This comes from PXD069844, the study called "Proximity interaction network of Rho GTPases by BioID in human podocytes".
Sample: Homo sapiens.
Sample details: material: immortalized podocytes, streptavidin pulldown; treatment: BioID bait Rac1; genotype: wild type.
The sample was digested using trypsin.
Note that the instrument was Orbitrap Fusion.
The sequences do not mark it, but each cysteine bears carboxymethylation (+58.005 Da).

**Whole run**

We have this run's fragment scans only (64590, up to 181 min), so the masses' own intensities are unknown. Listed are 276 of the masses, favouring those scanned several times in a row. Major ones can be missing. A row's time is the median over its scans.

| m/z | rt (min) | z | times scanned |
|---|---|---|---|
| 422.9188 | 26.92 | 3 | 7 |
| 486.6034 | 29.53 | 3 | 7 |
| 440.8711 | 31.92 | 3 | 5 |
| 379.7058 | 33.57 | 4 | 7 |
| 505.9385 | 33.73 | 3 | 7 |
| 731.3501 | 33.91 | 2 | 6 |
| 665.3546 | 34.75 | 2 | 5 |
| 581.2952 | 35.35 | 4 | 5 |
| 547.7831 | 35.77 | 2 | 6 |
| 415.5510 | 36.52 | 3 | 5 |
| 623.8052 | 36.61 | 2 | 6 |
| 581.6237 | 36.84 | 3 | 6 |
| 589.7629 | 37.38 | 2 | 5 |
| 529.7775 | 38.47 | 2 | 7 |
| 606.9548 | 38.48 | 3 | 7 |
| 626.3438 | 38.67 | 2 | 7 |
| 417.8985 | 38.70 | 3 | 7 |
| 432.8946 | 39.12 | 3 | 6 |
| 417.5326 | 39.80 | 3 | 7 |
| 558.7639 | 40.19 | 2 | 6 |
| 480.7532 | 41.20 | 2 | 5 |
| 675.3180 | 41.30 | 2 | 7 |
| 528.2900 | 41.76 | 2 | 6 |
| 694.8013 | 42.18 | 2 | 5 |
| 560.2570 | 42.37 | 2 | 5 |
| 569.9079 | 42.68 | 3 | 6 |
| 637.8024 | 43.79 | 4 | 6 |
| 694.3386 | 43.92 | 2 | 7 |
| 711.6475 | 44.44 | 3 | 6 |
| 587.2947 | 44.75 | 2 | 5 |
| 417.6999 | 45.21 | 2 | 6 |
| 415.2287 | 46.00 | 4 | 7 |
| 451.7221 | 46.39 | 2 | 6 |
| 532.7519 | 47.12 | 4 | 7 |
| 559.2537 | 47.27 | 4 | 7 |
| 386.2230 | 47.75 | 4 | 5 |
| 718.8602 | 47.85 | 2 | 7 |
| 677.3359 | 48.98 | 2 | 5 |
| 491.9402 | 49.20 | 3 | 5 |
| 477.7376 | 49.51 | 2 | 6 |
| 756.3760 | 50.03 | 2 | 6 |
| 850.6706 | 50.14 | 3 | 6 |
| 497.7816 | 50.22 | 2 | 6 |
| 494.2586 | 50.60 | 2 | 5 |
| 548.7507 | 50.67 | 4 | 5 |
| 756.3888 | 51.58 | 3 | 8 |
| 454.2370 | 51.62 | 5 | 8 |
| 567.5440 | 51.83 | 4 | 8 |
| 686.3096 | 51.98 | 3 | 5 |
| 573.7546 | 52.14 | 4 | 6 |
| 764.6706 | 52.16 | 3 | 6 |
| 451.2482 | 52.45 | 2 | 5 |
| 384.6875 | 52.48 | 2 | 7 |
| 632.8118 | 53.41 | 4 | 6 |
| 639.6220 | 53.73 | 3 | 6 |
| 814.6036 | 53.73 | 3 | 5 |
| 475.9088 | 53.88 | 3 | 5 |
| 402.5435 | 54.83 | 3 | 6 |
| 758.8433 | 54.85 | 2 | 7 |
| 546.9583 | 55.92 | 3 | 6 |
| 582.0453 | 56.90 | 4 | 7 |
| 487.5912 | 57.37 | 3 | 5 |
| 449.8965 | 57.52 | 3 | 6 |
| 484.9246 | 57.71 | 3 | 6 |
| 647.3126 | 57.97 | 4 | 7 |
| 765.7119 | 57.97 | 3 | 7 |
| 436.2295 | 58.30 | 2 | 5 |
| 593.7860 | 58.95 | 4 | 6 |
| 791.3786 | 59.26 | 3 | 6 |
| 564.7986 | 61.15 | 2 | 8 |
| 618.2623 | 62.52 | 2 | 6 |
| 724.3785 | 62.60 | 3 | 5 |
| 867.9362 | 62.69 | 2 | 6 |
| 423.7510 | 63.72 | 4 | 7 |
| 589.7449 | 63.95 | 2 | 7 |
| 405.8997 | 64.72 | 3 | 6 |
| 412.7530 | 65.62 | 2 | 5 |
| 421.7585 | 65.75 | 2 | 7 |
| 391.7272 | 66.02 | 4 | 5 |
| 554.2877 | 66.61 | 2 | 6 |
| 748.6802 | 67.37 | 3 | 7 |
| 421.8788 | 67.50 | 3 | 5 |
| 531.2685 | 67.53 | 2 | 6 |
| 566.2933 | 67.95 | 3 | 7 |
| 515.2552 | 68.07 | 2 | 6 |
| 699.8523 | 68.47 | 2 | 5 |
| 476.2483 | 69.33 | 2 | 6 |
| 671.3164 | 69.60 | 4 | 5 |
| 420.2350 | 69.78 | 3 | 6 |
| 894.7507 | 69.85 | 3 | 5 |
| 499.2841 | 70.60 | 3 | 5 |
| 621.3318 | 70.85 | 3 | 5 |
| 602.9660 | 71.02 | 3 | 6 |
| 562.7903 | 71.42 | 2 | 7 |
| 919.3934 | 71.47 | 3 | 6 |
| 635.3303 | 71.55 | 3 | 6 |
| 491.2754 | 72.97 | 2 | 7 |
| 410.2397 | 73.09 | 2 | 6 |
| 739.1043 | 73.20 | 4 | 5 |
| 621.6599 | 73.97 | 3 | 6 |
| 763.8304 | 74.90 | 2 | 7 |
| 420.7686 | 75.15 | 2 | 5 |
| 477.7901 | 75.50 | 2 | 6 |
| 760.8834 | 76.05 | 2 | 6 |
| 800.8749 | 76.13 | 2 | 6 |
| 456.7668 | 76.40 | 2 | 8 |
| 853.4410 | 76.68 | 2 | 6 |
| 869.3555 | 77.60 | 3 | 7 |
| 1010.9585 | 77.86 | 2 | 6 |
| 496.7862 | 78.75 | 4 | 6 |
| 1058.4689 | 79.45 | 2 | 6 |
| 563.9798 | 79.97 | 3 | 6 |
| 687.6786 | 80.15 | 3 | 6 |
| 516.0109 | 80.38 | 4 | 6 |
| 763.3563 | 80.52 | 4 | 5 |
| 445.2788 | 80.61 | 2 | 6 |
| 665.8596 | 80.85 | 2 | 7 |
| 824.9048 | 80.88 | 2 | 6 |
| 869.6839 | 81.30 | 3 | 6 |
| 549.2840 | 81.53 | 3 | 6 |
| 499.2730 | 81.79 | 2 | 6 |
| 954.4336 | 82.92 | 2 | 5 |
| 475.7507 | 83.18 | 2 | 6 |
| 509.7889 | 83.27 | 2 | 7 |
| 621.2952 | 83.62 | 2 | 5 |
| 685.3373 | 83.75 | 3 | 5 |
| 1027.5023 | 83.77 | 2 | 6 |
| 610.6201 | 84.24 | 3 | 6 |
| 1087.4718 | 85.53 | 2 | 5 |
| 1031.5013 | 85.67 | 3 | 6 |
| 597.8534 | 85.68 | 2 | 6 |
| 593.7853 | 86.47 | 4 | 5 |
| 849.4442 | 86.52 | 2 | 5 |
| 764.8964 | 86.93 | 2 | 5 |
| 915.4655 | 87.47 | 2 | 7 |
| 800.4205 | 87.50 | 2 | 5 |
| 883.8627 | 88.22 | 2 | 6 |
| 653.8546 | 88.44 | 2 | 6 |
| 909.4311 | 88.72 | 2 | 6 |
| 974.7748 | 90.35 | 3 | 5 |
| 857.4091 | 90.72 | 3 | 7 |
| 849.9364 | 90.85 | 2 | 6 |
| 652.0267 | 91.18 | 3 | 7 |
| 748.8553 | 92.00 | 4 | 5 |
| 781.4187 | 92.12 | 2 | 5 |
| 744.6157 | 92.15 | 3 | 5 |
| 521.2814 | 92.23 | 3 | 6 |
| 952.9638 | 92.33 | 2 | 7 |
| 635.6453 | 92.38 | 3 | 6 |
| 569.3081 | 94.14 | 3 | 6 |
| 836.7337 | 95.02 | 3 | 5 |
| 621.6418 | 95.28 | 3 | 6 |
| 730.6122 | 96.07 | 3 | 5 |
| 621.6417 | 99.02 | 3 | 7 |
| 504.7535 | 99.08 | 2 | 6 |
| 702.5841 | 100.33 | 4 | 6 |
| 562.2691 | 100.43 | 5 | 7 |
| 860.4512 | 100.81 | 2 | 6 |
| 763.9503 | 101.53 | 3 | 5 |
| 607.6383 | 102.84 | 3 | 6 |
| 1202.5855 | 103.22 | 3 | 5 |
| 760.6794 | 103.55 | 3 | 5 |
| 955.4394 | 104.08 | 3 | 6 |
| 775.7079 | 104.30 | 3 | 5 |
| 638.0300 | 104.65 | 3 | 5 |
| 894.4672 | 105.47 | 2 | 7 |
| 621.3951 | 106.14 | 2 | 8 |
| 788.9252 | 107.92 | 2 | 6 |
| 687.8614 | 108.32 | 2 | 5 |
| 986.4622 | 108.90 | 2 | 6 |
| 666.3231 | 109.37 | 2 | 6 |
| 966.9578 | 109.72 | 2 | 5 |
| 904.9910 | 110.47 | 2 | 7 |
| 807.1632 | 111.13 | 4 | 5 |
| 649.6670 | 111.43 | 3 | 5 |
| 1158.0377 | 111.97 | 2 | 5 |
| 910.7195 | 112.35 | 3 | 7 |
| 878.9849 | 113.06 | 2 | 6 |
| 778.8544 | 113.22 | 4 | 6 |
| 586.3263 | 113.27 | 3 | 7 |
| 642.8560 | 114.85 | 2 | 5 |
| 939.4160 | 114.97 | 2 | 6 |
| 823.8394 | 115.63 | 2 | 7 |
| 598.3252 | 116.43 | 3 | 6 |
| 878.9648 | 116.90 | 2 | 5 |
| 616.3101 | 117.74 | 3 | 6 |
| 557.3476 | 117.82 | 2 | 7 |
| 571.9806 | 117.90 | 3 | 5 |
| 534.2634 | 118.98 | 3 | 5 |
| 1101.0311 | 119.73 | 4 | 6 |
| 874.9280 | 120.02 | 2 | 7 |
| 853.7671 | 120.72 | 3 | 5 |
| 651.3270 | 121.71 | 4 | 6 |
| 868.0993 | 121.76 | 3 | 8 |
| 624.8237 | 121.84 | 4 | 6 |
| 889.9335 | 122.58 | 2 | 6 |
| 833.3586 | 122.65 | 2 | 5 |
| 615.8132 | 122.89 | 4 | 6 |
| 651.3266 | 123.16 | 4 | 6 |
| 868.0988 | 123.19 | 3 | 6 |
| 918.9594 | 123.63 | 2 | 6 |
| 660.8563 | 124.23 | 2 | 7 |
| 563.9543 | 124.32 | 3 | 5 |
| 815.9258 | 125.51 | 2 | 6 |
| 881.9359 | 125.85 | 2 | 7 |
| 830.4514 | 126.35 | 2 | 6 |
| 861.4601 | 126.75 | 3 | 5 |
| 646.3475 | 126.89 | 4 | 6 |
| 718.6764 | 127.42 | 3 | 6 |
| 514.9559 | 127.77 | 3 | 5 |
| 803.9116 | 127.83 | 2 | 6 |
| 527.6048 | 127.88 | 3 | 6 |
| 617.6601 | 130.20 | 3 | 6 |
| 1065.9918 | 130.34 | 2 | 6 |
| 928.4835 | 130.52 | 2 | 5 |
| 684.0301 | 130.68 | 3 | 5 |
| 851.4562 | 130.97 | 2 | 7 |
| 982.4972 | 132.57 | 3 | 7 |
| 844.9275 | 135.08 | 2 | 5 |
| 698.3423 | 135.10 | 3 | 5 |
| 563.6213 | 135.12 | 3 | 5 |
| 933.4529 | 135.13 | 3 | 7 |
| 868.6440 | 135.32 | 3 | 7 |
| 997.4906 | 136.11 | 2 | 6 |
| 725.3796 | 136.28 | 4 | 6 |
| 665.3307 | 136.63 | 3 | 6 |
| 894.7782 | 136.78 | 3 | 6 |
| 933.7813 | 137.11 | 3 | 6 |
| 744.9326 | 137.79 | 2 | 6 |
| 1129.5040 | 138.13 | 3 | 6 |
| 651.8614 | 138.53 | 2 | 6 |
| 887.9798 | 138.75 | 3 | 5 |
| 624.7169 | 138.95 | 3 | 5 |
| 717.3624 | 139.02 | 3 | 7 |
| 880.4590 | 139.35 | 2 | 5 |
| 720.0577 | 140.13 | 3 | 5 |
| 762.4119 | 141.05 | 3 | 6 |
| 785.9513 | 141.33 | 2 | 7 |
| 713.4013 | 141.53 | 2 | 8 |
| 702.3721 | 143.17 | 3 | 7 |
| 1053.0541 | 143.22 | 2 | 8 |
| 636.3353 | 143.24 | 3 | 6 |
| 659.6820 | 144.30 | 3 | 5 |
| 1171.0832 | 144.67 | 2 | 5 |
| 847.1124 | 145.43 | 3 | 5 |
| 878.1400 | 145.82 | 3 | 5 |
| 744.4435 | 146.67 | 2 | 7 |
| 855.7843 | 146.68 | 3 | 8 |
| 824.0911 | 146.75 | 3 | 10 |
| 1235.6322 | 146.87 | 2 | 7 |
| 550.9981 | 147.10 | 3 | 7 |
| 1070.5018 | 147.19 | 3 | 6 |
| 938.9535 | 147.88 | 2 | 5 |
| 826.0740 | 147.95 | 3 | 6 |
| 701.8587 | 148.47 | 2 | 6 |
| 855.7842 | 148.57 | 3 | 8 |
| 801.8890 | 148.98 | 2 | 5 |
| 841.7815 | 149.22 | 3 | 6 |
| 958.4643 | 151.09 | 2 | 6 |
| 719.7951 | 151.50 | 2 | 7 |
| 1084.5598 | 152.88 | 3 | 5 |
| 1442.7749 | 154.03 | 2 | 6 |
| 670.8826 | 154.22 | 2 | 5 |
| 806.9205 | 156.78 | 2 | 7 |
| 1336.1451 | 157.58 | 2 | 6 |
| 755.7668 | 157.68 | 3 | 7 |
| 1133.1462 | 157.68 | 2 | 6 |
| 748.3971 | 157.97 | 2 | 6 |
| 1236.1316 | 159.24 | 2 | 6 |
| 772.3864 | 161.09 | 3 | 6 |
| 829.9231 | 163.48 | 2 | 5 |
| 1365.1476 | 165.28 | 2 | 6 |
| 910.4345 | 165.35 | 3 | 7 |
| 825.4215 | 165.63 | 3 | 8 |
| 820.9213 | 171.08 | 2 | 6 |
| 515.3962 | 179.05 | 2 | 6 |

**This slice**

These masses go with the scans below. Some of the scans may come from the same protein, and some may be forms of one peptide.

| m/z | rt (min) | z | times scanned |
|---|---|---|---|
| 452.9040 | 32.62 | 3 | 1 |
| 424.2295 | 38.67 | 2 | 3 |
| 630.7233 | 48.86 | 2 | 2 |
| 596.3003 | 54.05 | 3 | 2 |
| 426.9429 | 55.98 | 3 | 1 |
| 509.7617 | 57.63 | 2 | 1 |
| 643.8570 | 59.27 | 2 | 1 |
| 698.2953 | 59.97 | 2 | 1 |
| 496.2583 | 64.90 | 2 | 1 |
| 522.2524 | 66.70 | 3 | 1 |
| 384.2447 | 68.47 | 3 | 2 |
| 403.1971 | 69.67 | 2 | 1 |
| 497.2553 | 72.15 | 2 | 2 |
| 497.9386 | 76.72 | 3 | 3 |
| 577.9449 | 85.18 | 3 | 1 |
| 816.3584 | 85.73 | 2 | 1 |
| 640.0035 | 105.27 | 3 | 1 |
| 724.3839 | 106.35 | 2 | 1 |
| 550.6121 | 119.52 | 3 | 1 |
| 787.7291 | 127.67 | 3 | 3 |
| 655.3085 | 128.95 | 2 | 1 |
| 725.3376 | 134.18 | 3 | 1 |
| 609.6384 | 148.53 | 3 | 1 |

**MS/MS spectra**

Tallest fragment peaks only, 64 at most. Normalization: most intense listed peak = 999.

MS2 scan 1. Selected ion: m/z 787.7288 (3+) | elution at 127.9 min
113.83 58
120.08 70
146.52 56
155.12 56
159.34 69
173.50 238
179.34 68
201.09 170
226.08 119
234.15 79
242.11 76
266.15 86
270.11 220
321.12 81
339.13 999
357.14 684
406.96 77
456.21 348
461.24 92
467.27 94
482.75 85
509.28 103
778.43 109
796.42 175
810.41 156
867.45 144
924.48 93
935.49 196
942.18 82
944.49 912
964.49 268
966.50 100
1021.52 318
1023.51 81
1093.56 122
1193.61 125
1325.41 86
Peak identities:
- imm(F), 120.08
- b2, 201.09
- y2, 234.15
- int PPA, 266.15
- b3-H2O, 270.11
- b4-H2O, 357.14
- b5-H2O, 456.21
- y10++, 482.75
- y5, 509.28
- y8, 810.41
- y9, 867.45
- y21-H2O++, 935.49
- y21++, 944.49
- y10, 964.49
- y11, 1021.52
- y13, 1193.61
Call: (+42.01)-ASSSVPPATVSAATAGPGPGFGFASK
Est. probability: 0.90
Protein: Phosphatidylinositol 5-phosphate 4-kinase type-2 gamma (PIP4K2C, Q8TBX8)

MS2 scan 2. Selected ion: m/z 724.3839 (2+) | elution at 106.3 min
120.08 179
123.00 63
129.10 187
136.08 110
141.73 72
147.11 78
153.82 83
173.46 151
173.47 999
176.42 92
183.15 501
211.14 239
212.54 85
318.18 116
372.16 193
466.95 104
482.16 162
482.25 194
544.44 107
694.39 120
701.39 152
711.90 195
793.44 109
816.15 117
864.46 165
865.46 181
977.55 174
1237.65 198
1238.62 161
Peak identities:
- y1-H2O, 129.10
- imm(Y), 136.08
- y1, 147.11
- a2, 183.15
- b2, 211.14
- y3, 318.18
- b3, 372.16
- y7, 701.39
- y8, 864.46
- y9, 977.55
- y11, 1237.65
Call: PICVLYVQGVGNK
Est. probability: 0.99
Protein: Copine-8 (CPNE8, Q86YQ8)

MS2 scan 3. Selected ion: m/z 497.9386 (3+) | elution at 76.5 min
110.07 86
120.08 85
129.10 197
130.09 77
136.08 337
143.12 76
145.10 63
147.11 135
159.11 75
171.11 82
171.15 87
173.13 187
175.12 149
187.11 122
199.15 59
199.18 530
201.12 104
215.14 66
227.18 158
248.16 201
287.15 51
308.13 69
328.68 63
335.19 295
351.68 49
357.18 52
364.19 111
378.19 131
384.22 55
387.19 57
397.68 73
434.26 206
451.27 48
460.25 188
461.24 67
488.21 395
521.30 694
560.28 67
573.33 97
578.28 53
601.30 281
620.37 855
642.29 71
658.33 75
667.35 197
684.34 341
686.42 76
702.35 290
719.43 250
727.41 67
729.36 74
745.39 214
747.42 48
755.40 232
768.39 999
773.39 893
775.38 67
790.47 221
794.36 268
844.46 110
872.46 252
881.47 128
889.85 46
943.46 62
Peak identities:
- y1-H2O, 129.10
- y1-NH3, 130.09
- int AV-CO, 143.12
- y1, 147.11
- int VS-CO, 159.11
- int AV, 171.11
- int VV-CO, 171.15
- int VS, 187.11
- int VV, 199.15
- int LT, 215.14
- y2, 248.16
- y3, 335.19
- b6++, 351.68
- b7-H2O++, 378.19
- b7++, 387.19
- y4, 434.26
- b4, 488.21
- y5, 521.30
- b5, 601.30
- y6, 620.37
- b6-H2O, 684.34
- b6, 702.35
- y7, 719.43
- a7, 745.39
- b7, 773.39
- y8, 790.47
- a8, 844.46
- b8, 872.46
Call: SREDLTAVVSVSTK
Est. probability: 0.99
Protein: Tight junction protein 2 (TJP2, Q9UDY2)

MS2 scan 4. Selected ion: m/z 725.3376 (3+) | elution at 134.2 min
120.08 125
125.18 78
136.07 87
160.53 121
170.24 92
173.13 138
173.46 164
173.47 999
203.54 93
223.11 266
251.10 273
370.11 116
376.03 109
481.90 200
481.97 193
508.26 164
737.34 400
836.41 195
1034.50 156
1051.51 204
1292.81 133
Peak identities:
- imm(F), 120.08
- imm(Y), 136.07
- a2, 223.11
- b2, 251.10
- y3, 508.26
- y5, 737.34
- y6, 836.41
- y8, 1051.51
Call: SYIATQGCLQNTVNDFWR
Est. probability: 0.90
Protein: Tyrosine-protein phosphatase non-receptor type 11 (PTPN11, Q06124)

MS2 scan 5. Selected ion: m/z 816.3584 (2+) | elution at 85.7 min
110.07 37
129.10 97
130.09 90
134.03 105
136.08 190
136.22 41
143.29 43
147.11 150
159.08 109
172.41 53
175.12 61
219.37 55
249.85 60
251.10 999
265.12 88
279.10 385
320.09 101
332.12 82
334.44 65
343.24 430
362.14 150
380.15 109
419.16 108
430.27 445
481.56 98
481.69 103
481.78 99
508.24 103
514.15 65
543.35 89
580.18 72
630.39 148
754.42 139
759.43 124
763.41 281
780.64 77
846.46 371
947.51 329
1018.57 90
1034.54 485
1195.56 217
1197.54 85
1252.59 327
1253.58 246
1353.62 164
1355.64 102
Peak identities:
- y1-H2O, 129.10
- y1-NH3, 130.09
- imm(Y), 136.08
- y1, 147.11
- int TG, 159.08
- a2, 251.10
- int YT, 265.12
- b2, 279.10
- int TGC, 320.09
- y3, 343.24
- b3-H2O, 362.14
- b3, 380.15
- b4-H2O, 419.16
- y4, 430.27
- y5, 543.35
- b5-H2O, 580.18
- y6, 630.39
- y7, 759.43
- y8, 846.46
- y9, 947.51
- y10, 1034.54
- y11, 1195.56
- y12, 1252.59
- y13, 1353.62
Call: DYTGCSTSESLSPVK
Est. probability: 0.99
Protein: Myelin protein zero-like protein 1 (MPZL1, O95297)

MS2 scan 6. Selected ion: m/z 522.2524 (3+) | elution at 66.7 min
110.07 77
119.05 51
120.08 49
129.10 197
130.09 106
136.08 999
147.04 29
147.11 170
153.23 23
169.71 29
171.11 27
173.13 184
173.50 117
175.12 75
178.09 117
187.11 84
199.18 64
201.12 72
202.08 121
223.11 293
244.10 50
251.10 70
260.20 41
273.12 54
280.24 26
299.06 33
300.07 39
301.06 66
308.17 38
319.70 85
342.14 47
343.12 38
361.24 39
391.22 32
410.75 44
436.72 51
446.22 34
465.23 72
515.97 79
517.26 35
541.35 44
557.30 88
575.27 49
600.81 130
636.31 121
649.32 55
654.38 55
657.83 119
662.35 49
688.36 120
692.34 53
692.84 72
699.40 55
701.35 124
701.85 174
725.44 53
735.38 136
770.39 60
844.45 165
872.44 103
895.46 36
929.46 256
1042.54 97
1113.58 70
Peak identities:
- imm(H), 110.07
- y1-H2O, 129.10
- y1-NH3, 130.09
- imm(Y), 136.08
- y1, 147.11
- int LG, 171.11
- int SN, 202.08
- a2, 223.11
- b2, 251.10
- y2, 260.20
- int NSA, 273.12
- y3, 361.24
- y7++, 436.72
- b9++, 465.23
- y10++, 557.30
- y11++, 600.81
- b6, 636.31
- y12-NH3++, 649.32
- y12++, 657.83
- y13-H2O++, 692.34
- y13-NH3++, 692.84
- y13++, 701.35
- y13++ 13C, 701.85
- y6, 735.38
- y7, 872.44
- b9, 929.46
- y9, 1042.54
- y10, 1113.58
Call: YSNSALGHVNCTIK
Est. probability: 0.99
Protein: Reticulon-4 (RTN4, Q9NQC3)

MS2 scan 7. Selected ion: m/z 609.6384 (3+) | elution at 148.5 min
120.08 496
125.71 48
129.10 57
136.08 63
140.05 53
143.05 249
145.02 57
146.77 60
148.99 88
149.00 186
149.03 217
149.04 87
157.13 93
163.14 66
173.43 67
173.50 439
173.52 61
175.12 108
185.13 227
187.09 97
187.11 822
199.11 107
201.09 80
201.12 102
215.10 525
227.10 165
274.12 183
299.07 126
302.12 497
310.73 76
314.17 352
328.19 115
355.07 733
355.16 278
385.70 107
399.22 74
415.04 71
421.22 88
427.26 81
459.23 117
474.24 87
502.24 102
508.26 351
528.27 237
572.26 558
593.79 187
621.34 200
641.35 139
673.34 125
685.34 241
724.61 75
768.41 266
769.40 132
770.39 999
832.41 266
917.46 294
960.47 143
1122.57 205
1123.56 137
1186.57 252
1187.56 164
Peak identities:
- imm(F), 120.08
- imm(Y), 136.08
- y1, 175.12
- a2, 187.11
- b2, 215.10
- int LAE, 314.17
- b3, 328.19
- int PEQ, 355.16
- b4, 399.22
- y3-CH4SO, 421.22
- int LAEI, 427.26
- y4-CH4SO, 508.26
- b5, 528.27
- y4, 572.26
- y9++, 593.79
- y5-CH4SO, 621.34
- b6, 641.35
- y5, 685.34
- y6, 832.41
- y7, 960.47
- y9-CH4SO, 1122.57
- y9, 1186.57
Call: DVLAEIPEQFLSYM(+15.99)R
Est. probability: 0.99
Protein: Copine-8 (CPNE8, Q86YQ8)

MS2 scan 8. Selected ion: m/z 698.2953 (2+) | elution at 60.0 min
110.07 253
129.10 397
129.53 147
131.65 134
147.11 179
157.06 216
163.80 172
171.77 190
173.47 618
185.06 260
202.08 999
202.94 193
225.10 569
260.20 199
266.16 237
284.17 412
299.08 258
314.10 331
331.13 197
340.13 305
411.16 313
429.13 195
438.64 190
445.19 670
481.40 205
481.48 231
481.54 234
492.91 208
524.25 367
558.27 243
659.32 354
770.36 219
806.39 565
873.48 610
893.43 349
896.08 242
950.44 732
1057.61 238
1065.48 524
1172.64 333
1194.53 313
Peak identities:
- imm(H), 110.07
- y1-H2O, 129.10
- y1, 147.11
- b2-NH3, 185.06
- b2, 202.08
- y2-H2O, 266.16
- y2, 284.17
- int CH, 299.08
- b3-NH3, 314.10
- b3, 331.13
- b4-NH3, 429.13
- y3, 445.19
- y4, 558.27
- y5, 659.32
- y6, 806.39
- y8, 950.44
- y9, 1065.48
Call: SNEDGSFTICHK
Est. probability: 0.99
Protein: Copine-8 (CPNE8, Q86YQ8)
Likely co-fragmented peptide: SHDAIIDDLNRK (2+, m/z 698.86): b2 225.10, b3 340.13, b4 411.16, b5 524.25, y7 873.48, y9 1057.61, y10 1172.64

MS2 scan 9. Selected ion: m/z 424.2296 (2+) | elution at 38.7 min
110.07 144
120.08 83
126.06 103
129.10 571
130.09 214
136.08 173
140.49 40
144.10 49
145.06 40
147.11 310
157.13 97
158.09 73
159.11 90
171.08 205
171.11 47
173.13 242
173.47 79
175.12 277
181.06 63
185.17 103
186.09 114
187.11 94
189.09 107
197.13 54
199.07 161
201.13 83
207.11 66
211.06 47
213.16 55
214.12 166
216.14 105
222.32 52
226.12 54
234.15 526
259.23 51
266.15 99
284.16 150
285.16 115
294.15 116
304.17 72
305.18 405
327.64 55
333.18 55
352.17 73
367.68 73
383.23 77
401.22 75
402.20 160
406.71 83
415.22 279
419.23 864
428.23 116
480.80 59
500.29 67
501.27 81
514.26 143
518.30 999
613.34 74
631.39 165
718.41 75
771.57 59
Peak identities:
- y1-H2O, 129.10
- y1-NH3, 130.09
- y1, 147.11
- int NA-CO, 158.09
- int SI-CO, 173.13
- int NA, 186.09
- a2, 189.09
- b2-H2O, 199.07
- int SI, 201.13
- int VN, 214.12
- y2-H2O, 216.14
- y2, 234.15
- int VNA, 285.16
- y3, 305.18
- y4-H2O, 401.22
- y4-NH3, 402.20
- parent-H2O++, 415.22
- y4, 419.23
- y5-H2O, 500.29
- y5-NH3, 501.27
- y5, 518.30
- y6, 631.39
- y7, 718.41
Call: ESIVNASK
Est. probability: 0.99
Protein: Copine-8 (CPNE8, Q86YQ8)

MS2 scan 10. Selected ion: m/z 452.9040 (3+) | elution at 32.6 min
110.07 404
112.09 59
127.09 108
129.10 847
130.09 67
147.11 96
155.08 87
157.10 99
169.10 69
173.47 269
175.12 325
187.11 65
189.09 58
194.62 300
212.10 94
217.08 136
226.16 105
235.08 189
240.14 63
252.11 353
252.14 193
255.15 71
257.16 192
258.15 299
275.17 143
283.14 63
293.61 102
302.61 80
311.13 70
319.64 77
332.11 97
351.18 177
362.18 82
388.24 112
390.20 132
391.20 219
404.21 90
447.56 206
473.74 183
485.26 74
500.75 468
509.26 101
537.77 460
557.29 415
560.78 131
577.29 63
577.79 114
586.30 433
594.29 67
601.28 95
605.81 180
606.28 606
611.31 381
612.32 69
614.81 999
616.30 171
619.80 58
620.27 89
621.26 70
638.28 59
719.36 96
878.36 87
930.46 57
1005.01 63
Peak identities:
- imm(R-NH3), 112.09
- int GP-CO, 127.09
- int GP, 155.08
- b2-NH3, 169.10
- y1, 175.12
- y3++, 194.62
- int GPG, 212.10
- y4++, 252.14
- int GPGA, 283.14
- y3, 388.24
- y12+++, 391.20
- y9++, 473.74
- y4-H2O, 485.26
- y10-NH3++, 500.75
- y10++, 509.26
- y11++, 537.77
- y12-H2O++, 577.29
- y12++, 586.30
- y13-H2O++, 605.81
- y13++, 614.81
Call: KGPGAGSALDDGRR
Est. probability: 0.99
Protein: AP-2 complex subunit alpha-1 (AP2A1, O95782)

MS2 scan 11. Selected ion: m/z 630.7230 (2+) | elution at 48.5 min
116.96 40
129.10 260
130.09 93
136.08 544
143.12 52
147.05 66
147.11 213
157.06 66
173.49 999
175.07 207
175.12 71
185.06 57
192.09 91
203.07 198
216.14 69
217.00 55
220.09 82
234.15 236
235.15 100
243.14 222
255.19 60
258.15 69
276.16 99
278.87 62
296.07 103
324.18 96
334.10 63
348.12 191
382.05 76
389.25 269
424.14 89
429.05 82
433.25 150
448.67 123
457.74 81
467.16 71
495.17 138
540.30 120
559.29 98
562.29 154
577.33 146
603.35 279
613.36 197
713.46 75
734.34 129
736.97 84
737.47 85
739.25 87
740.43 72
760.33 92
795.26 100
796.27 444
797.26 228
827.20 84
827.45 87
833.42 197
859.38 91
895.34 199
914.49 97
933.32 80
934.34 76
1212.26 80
Peak identities: no ion series assigned
Call: unassigned

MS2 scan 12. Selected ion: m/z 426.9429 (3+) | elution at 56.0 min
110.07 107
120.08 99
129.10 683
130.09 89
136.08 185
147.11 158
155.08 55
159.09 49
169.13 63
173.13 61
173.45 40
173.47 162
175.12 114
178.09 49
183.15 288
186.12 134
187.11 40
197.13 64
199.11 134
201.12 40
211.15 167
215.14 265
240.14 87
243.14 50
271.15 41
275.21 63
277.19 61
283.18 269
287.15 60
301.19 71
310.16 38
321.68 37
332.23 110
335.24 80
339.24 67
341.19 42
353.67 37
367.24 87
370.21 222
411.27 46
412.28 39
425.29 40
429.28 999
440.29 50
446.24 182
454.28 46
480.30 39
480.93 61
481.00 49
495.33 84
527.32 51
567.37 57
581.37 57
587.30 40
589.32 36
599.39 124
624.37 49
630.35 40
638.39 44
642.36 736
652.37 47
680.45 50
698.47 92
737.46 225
Peak identities:
- y1-H2O, 129.10
- y1-NH3, 130.09
- y1, 147.11
- y4++, 215.14
- b2, 243.14
- y2, 275.21
- int PGK, 283.18
- y3, 332.23
- int KPI, 339.24
- int PIVG, 367.24
- y4, 429.28
- b5, 581.37
- y6, 599.39
- y7, 698.47
- b7, 737.46
Call: LEKPIVGIPGKK
Est. probability: 0.99
Protein: Copine-8 (CPNE8, Q86YQ8)

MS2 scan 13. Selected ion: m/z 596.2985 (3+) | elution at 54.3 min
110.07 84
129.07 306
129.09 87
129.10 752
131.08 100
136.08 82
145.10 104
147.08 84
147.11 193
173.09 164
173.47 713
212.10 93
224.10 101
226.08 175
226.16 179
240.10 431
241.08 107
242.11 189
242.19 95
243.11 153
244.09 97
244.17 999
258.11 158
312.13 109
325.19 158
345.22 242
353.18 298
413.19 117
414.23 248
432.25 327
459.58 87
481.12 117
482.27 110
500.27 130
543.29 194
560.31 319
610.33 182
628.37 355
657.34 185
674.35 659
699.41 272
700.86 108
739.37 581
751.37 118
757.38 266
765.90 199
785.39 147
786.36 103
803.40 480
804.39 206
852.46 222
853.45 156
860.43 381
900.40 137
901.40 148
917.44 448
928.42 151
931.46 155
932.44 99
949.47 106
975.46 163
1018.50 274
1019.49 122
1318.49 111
Peak identities:
- y1-H2O, 129.10
- y1, 147.11
- int NE-H2O, 226.08
- y2-H2O, 226.16
- b2-H2O, 240.10
- b2-NH3, 241.08
- int LK, 242.19
- int NQ, 243.11
- int NE, 244.09
- y2, 244.17
- b2, 258.11
- y3, 345.22
- b3-H2O, 353.18
- y4-H2O, 414.23
- y4, 432.25
- b4-NH3, 482.27
- y5-NH3, 543.29
- y5, 560.31
- b5-H2O, 610.33
- y6, 674.35
- b6-H2O, 739.37
- b6, 757.38
- y7-H2O, 785.39
- y7-NH3, 786.36
- y7, 803.40
- b7-H2O, 852.46
- y8-NH3, 900.40
- y8-NH3 13C, 901.40
- y8, 917.44
Call: EQLKEELNENQSTPK
Est. probability: 0.99
Protein: Serine/threonine-protein kinase TAO1 (TAOK1, Q7L7X3)

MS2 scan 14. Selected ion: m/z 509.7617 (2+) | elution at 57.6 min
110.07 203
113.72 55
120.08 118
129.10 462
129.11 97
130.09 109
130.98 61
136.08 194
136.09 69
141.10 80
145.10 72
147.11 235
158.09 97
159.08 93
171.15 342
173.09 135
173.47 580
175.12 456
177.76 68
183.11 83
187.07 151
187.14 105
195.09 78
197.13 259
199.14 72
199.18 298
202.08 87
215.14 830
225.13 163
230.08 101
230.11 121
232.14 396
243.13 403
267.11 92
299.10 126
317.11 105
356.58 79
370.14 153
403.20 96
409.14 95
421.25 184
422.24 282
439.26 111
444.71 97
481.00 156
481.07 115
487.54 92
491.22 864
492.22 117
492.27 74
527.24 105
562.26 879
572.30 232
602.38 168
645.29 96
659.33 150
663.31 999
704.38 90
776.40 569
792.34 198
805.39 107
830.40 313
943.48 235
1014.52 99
Peak identities:
- int TA-CO, 145.10
- y1-NH3, 158.09
- int TA, 173.09
- y1, 175.12
- a2, 215.14
- b2-H2O, 225.13
- int TAG, 230.11
- y2, 232.14
- b2, 243.13
- int GSDG, 317.11
- b4-H2O, 439.26
- y5, 491.22
- y6, 562.26
- y7-H2O, 645.29
- y7, 663.31
- y8, 776.40
Call: ELLTAGSDGR
Est. probability: 0.99
Protein: NOP protein chaperone 1 (NOPCHAP1, Q8N5I9)

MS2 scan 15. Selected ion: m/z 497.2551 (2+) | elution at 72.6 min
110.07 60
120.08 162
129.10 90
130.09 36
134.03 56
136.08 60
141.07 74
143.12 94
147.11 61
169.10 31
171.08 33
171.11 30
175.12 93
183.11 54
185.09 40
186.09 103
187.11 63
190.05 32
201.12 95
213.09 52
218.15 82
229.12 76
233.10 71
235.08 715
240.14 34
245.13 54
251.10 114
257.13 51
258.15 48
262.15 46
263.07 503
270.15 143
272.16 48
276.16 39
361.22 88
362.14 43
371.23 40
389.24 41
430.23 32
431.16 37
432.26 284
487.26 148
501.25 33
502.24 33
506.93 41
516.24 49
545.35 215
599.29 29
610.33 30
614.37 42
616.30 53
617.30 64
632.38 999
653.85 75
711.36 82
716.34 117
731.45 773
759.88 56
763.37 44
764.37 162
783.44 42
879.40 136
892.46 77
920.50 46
Peak identities:
- int AV-CO, 143.12
- int VS-H2O, 169.10
- int AV, 171.11
- y1, 175.12
- int SL-H2O, 183.11
- int VS, 187.11
- int SL, 201.12
- a2, 235.08
- int AVS-H2O, 240.14
- y2-NH3, 245.13
- int AVS, 258.15
- y2, 262.15
- b2, 263.07
- int SLA, 272.16
- y3, 361.22
- b3, 362.14
- int VSLA, 371.23
- b4-H2O, 431.16
- y4, 432.26
- y5, 545.35
- y6-H2O, 614.37
- y6, 632.38
- y7, 731.45
- y8, 892.46
Call: TCVSLAVSR
Est. probability: 0.99
Protein: AP-2 complex subunit alpha-1 (AP2A1, O95782)
Likely co-fragmented peptide: GGAAVDPDSGLEHSAHVLEK (4+, m/z 498.00): y1 147.11, b3 186.09, b4 257.13, y2 276.16, y3 389.24, y7 783.44, y8 920.50

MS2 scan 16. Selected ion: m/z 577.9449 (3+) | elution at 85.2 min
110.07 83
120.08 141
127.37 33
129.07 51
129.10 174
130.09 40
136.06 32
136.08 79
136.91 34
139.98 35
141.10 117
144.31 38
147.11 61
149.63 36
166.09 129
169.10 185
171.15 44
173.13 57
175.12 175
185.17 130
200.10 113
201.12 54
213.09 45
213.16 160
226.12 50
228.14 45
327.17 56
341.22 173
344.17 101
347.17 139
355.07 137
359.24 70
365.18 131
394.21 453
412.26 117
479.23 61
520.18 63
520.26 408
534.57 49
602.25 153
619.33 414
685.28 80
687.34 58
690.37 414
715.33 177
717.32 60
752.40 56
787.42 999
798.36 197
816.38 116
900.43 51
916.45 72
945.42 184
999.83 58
Peak identities:
- b2, 129.07
- int PA-CO, 141.10
- int PA, 169.10
- y1, 175.12
- y3, 359.24
- y7++, 394.21
- y4, 520.26
- y5, 619.33
- a7, 687.34
- y6, 690.37
- b7, 715.33
- y7, 787.42
- b8-H2O, 798.36
- b8, 816.38
- b9, 945.42
Call: AGDKDDITEPAVCALR
Est. probability: 0.99
Protein: Junction plakoglobin (JUP, P14923)

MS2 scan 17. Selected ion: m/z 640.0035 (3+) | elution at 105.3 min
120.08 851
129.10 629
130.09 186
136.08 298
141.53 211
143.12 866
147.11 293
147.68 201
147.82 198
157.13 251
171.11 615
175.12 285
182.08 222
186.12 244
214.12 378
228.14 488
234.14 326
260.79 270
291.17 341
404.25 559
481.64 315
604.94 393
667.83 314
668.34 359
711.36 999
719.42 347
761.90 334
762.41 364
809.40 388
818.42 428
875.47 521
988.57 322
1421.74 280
Peak identities:
- y1-H2O, 129.10
- y1-NH3, 130.09
- a2, 143.12
- y1, 147.11
- b2, 171.11
- int NV-CO, 186.12
- int NV, 214.12
- int LN, 228.14
- y2, 234.14
- y3, 291.17
- y4, 404.25
- y12++, 667.83
- y12++ 13C, 668.34
- y13++, 711.36
- y7, 762.41
- y15-NH3++, 809.40
- y8, 875.47
- y9, 988.57
Call: VALNVSCANLLDKDIGSK
Est. probability: 0.99
Protein: Copine-3 (CPNE3, O75131)

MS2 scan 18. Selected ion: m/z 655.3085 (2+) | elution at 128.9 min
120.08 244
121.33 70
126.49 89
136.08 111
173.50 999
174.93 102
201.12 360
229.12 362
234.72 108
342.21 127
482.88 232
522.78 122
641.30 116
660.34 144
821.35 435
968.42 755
Peak identities:
- imm(F), 120.08
- a2, 201.12
- b2, 229.12
- b3, 342.21
- y5, 660.34
- y6, 821.35
- y7, 968.42
Call: DLIFCLENER
Est. probability: 0.90
Protein: Transcription initiation factor TFIID subunit 4 (TAF4, O00268)

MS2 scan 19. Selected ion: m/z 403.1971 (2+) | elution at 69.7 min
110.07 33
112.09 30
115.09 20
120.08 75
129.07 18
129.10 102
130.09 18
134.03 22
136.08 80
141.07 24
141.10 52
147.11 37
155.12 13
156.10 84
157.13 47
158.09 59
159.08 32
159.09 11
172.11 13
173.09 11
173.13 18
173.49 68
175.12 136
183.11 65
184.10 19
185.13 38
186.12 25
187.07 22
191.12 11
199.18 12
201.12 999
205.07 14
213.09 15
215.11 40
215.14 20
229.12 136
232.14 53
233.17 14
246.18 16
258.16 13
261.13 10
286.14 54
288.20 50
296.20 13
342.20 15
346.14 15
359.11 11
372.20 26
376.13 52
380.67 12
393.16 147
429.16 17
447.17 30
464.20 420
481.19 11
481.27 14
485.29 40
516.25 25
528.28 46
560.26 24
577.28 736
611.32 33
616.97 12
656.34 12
Peak identities:
- imm(R-NH3), 112.09
- int LA-CO, 157.13
- y1-NH3, 158.09
- y1, 175.12
- int LA, 185.13
- a2, 201.12
- y2-NH3, 215.11
- b2, 229.12
- y2, 232.14
- b3, 342.20
- int LAC, 346.14
- y3-NH3, 376.13
- y3, 393.16
- y4-NH3, 447.17
- y4, 464.20
- y5-NH3, 560.26
- y5, 577.28
Call: DILACGR
Est. probability: 0.99
Protein: Tight junction protein 2 (TJP2, Q9UDY2)

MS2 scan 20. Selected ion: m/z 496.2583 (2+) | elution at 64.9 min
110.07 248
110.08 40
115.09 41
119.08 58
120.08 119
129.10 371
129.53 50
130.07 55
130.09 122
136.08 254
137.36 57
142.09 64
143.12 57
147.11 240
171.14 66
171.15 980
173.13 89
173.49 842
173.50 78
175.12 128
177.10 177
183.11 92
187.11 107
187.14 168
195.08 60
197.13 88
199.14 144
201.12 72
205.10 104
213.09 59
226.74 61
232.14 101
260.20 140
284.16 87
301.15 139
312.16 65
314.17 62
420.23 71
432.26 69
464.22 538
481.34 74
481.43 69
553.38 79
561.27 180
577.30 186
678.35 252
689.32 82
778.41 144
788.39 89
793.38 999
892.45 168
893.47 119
Peak identities:
- y1-H2O, 129.10
- y1-NH3, 130.09
- imm(Y), 136.08
- y1, 147.11
- a2, 171.15
- y2-NH3, 187.11
- b2, 199.14
- y3, 301.15
- b3, 314.17
- y4, 464.22
- y5, 577.30
- y6, 678.35
- b7, 788.39
- y7, 793.38
- y8, 892.45
Call: VVDTLYD(-18.01)GK
Est. probability: 0.90
Protein: Tight junction protein 2 (TJP2, Q9UDY2)

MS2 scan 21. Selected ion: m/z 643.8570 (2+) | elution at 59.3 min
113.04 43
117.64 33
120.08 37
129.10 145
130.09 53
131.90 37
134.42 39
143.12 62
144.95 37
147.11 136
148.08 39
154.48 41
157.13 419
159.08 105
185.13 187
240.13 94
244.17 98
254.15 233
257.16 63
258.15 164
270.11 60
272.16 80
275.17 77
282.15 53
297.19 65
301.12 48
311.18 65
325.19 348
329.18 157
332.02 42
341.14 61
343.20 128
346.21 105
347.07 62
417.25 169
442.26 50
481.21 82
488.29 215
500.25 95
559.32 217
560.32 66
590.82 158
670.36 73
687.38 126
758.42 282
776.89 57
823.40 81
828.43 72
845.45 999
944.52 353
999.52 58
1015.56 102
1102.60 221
Peak identities:
- y1-H2O, 129.10
- y1-NH3, 130.09
- y1, 147.11
- a2, 157.13
- int SA, 159.08
- b2, 185.13
- a3, 244.17
- b3-H2O, 254.15
- y2-H2O, 257.16
- y2-NH3, 258.15
- b3, 272.16
- y2, 275.17
- b4-H2O, 325.19
- y3-NH3, 329.18
- b4, 343.20
- y3, 346.21
- y4, 417.25
- b5, 442.26
- y5, 488.29
- y6, 559.32
- y7-NH3, 670.36
- y7, 687.38
- y8, 758.42
- y9-NH3, 828.43
- y9, 845.45
- y10, 944.52
- y11, 1015.56
- y12, 1102.60
Call: ALSAVSAQAAAAQK
Est. probability: 0.99
Protein: Transcription initiation factor TFIID subunit 4 (TAF4, O00268)

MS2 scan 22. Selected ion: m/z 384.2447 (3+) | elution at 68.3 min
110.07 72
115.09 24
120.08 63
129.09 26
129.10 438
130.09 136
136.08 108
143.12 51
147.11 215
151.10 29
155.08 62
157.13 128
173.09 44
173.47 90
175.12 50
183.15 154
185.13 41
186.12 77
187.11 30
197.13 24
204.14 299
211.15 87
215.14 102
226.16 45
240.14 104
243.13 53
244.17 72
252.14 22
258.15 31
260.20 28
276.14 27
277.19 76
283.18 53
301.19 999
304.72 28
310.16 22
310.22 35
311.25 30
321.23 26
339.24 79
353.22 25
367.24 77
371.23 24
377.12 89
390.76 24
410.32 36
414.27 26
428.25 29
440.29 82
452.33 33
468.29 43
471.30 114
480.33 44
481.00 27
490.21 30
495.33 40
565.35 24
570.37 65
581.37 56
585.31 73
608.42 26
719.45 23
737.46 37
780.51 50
Compared with scan 12, the neutral mass is about 128.09 Da lighter. Shared peaks include scan 12's b2, b5, b7 and y1. Moved by the same mass, divided by the ion's charge: that scan's y3 to 204.14 (y2 here), y4 to 301.19 (y3 here), y4++ to 151.10 (y3++ here), y6 to 471.30 (y5 here), y7 to 570.37 (y6 here).
Peak identities:
- y1-H2O, 129.10
- y1-NH3, 130.09
- y1, 147.11
- y3++, 151.10
- int PG, 155.08
- int PI-CO, 183.15
- y2-H2O, 186.12
- y2-NH3, 187.11
- y2, 204.14
- int PI, 211.15
- a2, 215.14
- int KP, 226.16
- int EK-H2O, 240.14
- b2, 243.13
- int EK, 258.15
- y3-H2O, 283.18
- y3, 301.19
- int PIV, 310.22
- int KPI, 339.24
- b3-H2O, 353.22
- int PIVG, 367.24
- b3, 371.23
- y8++, 390.76
- y4, 414.27
- a4, 440.29
- b4, 468.29
- y5, 471.30
- y6, 570.37
- b5, 581.37
- b7-H2O, 719.45
- b7, 737.46
- y8, 780.51
Call: LEKPIVGIPGK
Est. probability: 0.99
Protein: Copine-8 (CPNE8, Q86YQ8)

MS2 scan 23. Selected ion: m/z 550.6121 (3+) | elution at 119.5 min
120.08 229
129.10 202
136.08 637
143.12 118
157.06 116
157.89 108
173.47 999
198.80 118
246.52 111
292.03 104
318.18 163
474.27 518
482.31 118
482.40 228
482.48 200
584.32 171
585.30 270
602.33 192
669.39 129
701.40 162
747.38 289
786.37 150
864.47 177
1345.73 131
Relative to scan 2, this peptide measures about 202.06 Da heavier. Shared peaks include scan 2's y3, y7 and y8.
Peak identities:
- y1-H2O, 129.10
- imm(Y), 136.08
- y3, 318.18
- y5, 474.27
- int PICVL, 584.32
- y6-NH3, 585.30
- y6, 602.33
- y7, 701.40
- int PICVLY, 747.38
- y8, 864.47
Call: SDPICVLYVQGVGNK
Est. probability: 0.90
Protein: Copine-8 (CPNE8, Q86YQ8)

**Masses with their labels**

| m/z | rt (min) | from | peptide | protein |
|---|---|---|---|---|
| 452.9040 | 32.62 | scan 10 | KGPGAGSALDDGRR | AP2A1 |
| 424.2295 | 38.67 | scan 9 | ESIVNASK | CPNE8 |
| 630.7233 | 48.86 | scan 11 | unknown | - |
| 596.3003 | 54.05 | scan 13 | EQLKEELNENQSTPK | TAOK1 |
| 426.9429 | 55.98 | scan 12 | LEKPIVGIPGKK | CPNE8 |
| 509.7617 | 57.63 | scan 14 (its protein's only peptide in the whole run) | ELLTAGSDGR | NOPCHAP1 (rests on one peptide) |
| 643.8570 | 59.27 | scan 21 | ALSAVSAQAAAAQK | TAF4 |
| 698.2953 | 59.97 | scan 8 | SNEDGSFTICHK | CPNE8 |
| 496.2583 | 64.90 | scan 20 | VVDTLYD(-18.01)GK | TJP2 |
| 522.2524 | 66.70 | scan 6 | YSNSALGHVNCTIK | RTN4 |
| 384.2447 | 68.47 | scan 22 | LEKPIVGIPGK | CPNE8 |
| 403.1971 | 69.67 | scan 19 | DILACGR | TJP2 |
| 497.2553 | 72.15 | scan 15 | TCVSLAVSR | AP2A1 |
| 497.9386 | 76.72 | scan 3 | SREDLTAVVSVSTK | TJP2 |
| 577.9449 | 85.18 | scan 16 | AGDKDDITEPAVCALR | JUP |
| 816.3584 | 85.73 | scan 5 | DYTGCSTSESLSPVK | MPZL1 |
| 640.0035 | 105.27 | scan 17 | VALNVSCANLLDKDIGSK | CPNE3 |
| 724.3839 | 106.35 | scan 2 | PICVLYVQGVGNK | CPNE8 |
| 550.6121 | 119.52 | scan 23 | SDPICVLYVQGVGNK | CPNE8 |
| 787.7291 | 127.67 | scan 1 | (+42.01)-ASSSVPPATVSAATAGPGPGFGFASK | PIP4K2C |
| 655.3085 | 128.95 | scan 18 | DLIFCLENER | TAF4 |
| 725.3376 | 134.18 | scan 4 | SYIATQGCLQNTVNDFWR | PTPN11 |
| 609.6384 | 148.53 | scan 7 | DVLAEIPEQFLSYM(+15.99)R | CPNE8 |

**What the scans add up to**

- Scans 2, 7, 8, 9, 12, 22 and 23: 7 peptides of Copine-8 (CPNE8, Q86YQ8). These scans cover residues 44-58, 131-142, 187-198, 454-461 and 526-540 of its 564 residues.
- Scans 3, 19 and 20: 3 peptides of Tight junction protein 2 (TJP2, Q9UDY2). These scans cover residues 597-603, 633-641 and 702-715 of its 1190 residues.
- Scans 10 and 15: 2 peptides of AP-2 complex subunit alpha-1 (AP2A1, O95782). These scans cover residues 224-232 and 620-633 of its 977 residues.
- Scans 18 and 21: 2 peptides of Transcription initiation factor TFIID subunit 4 (TAF4, O00268). These scans cover residues 804-817 and 1062-1071 of its 1085 residues.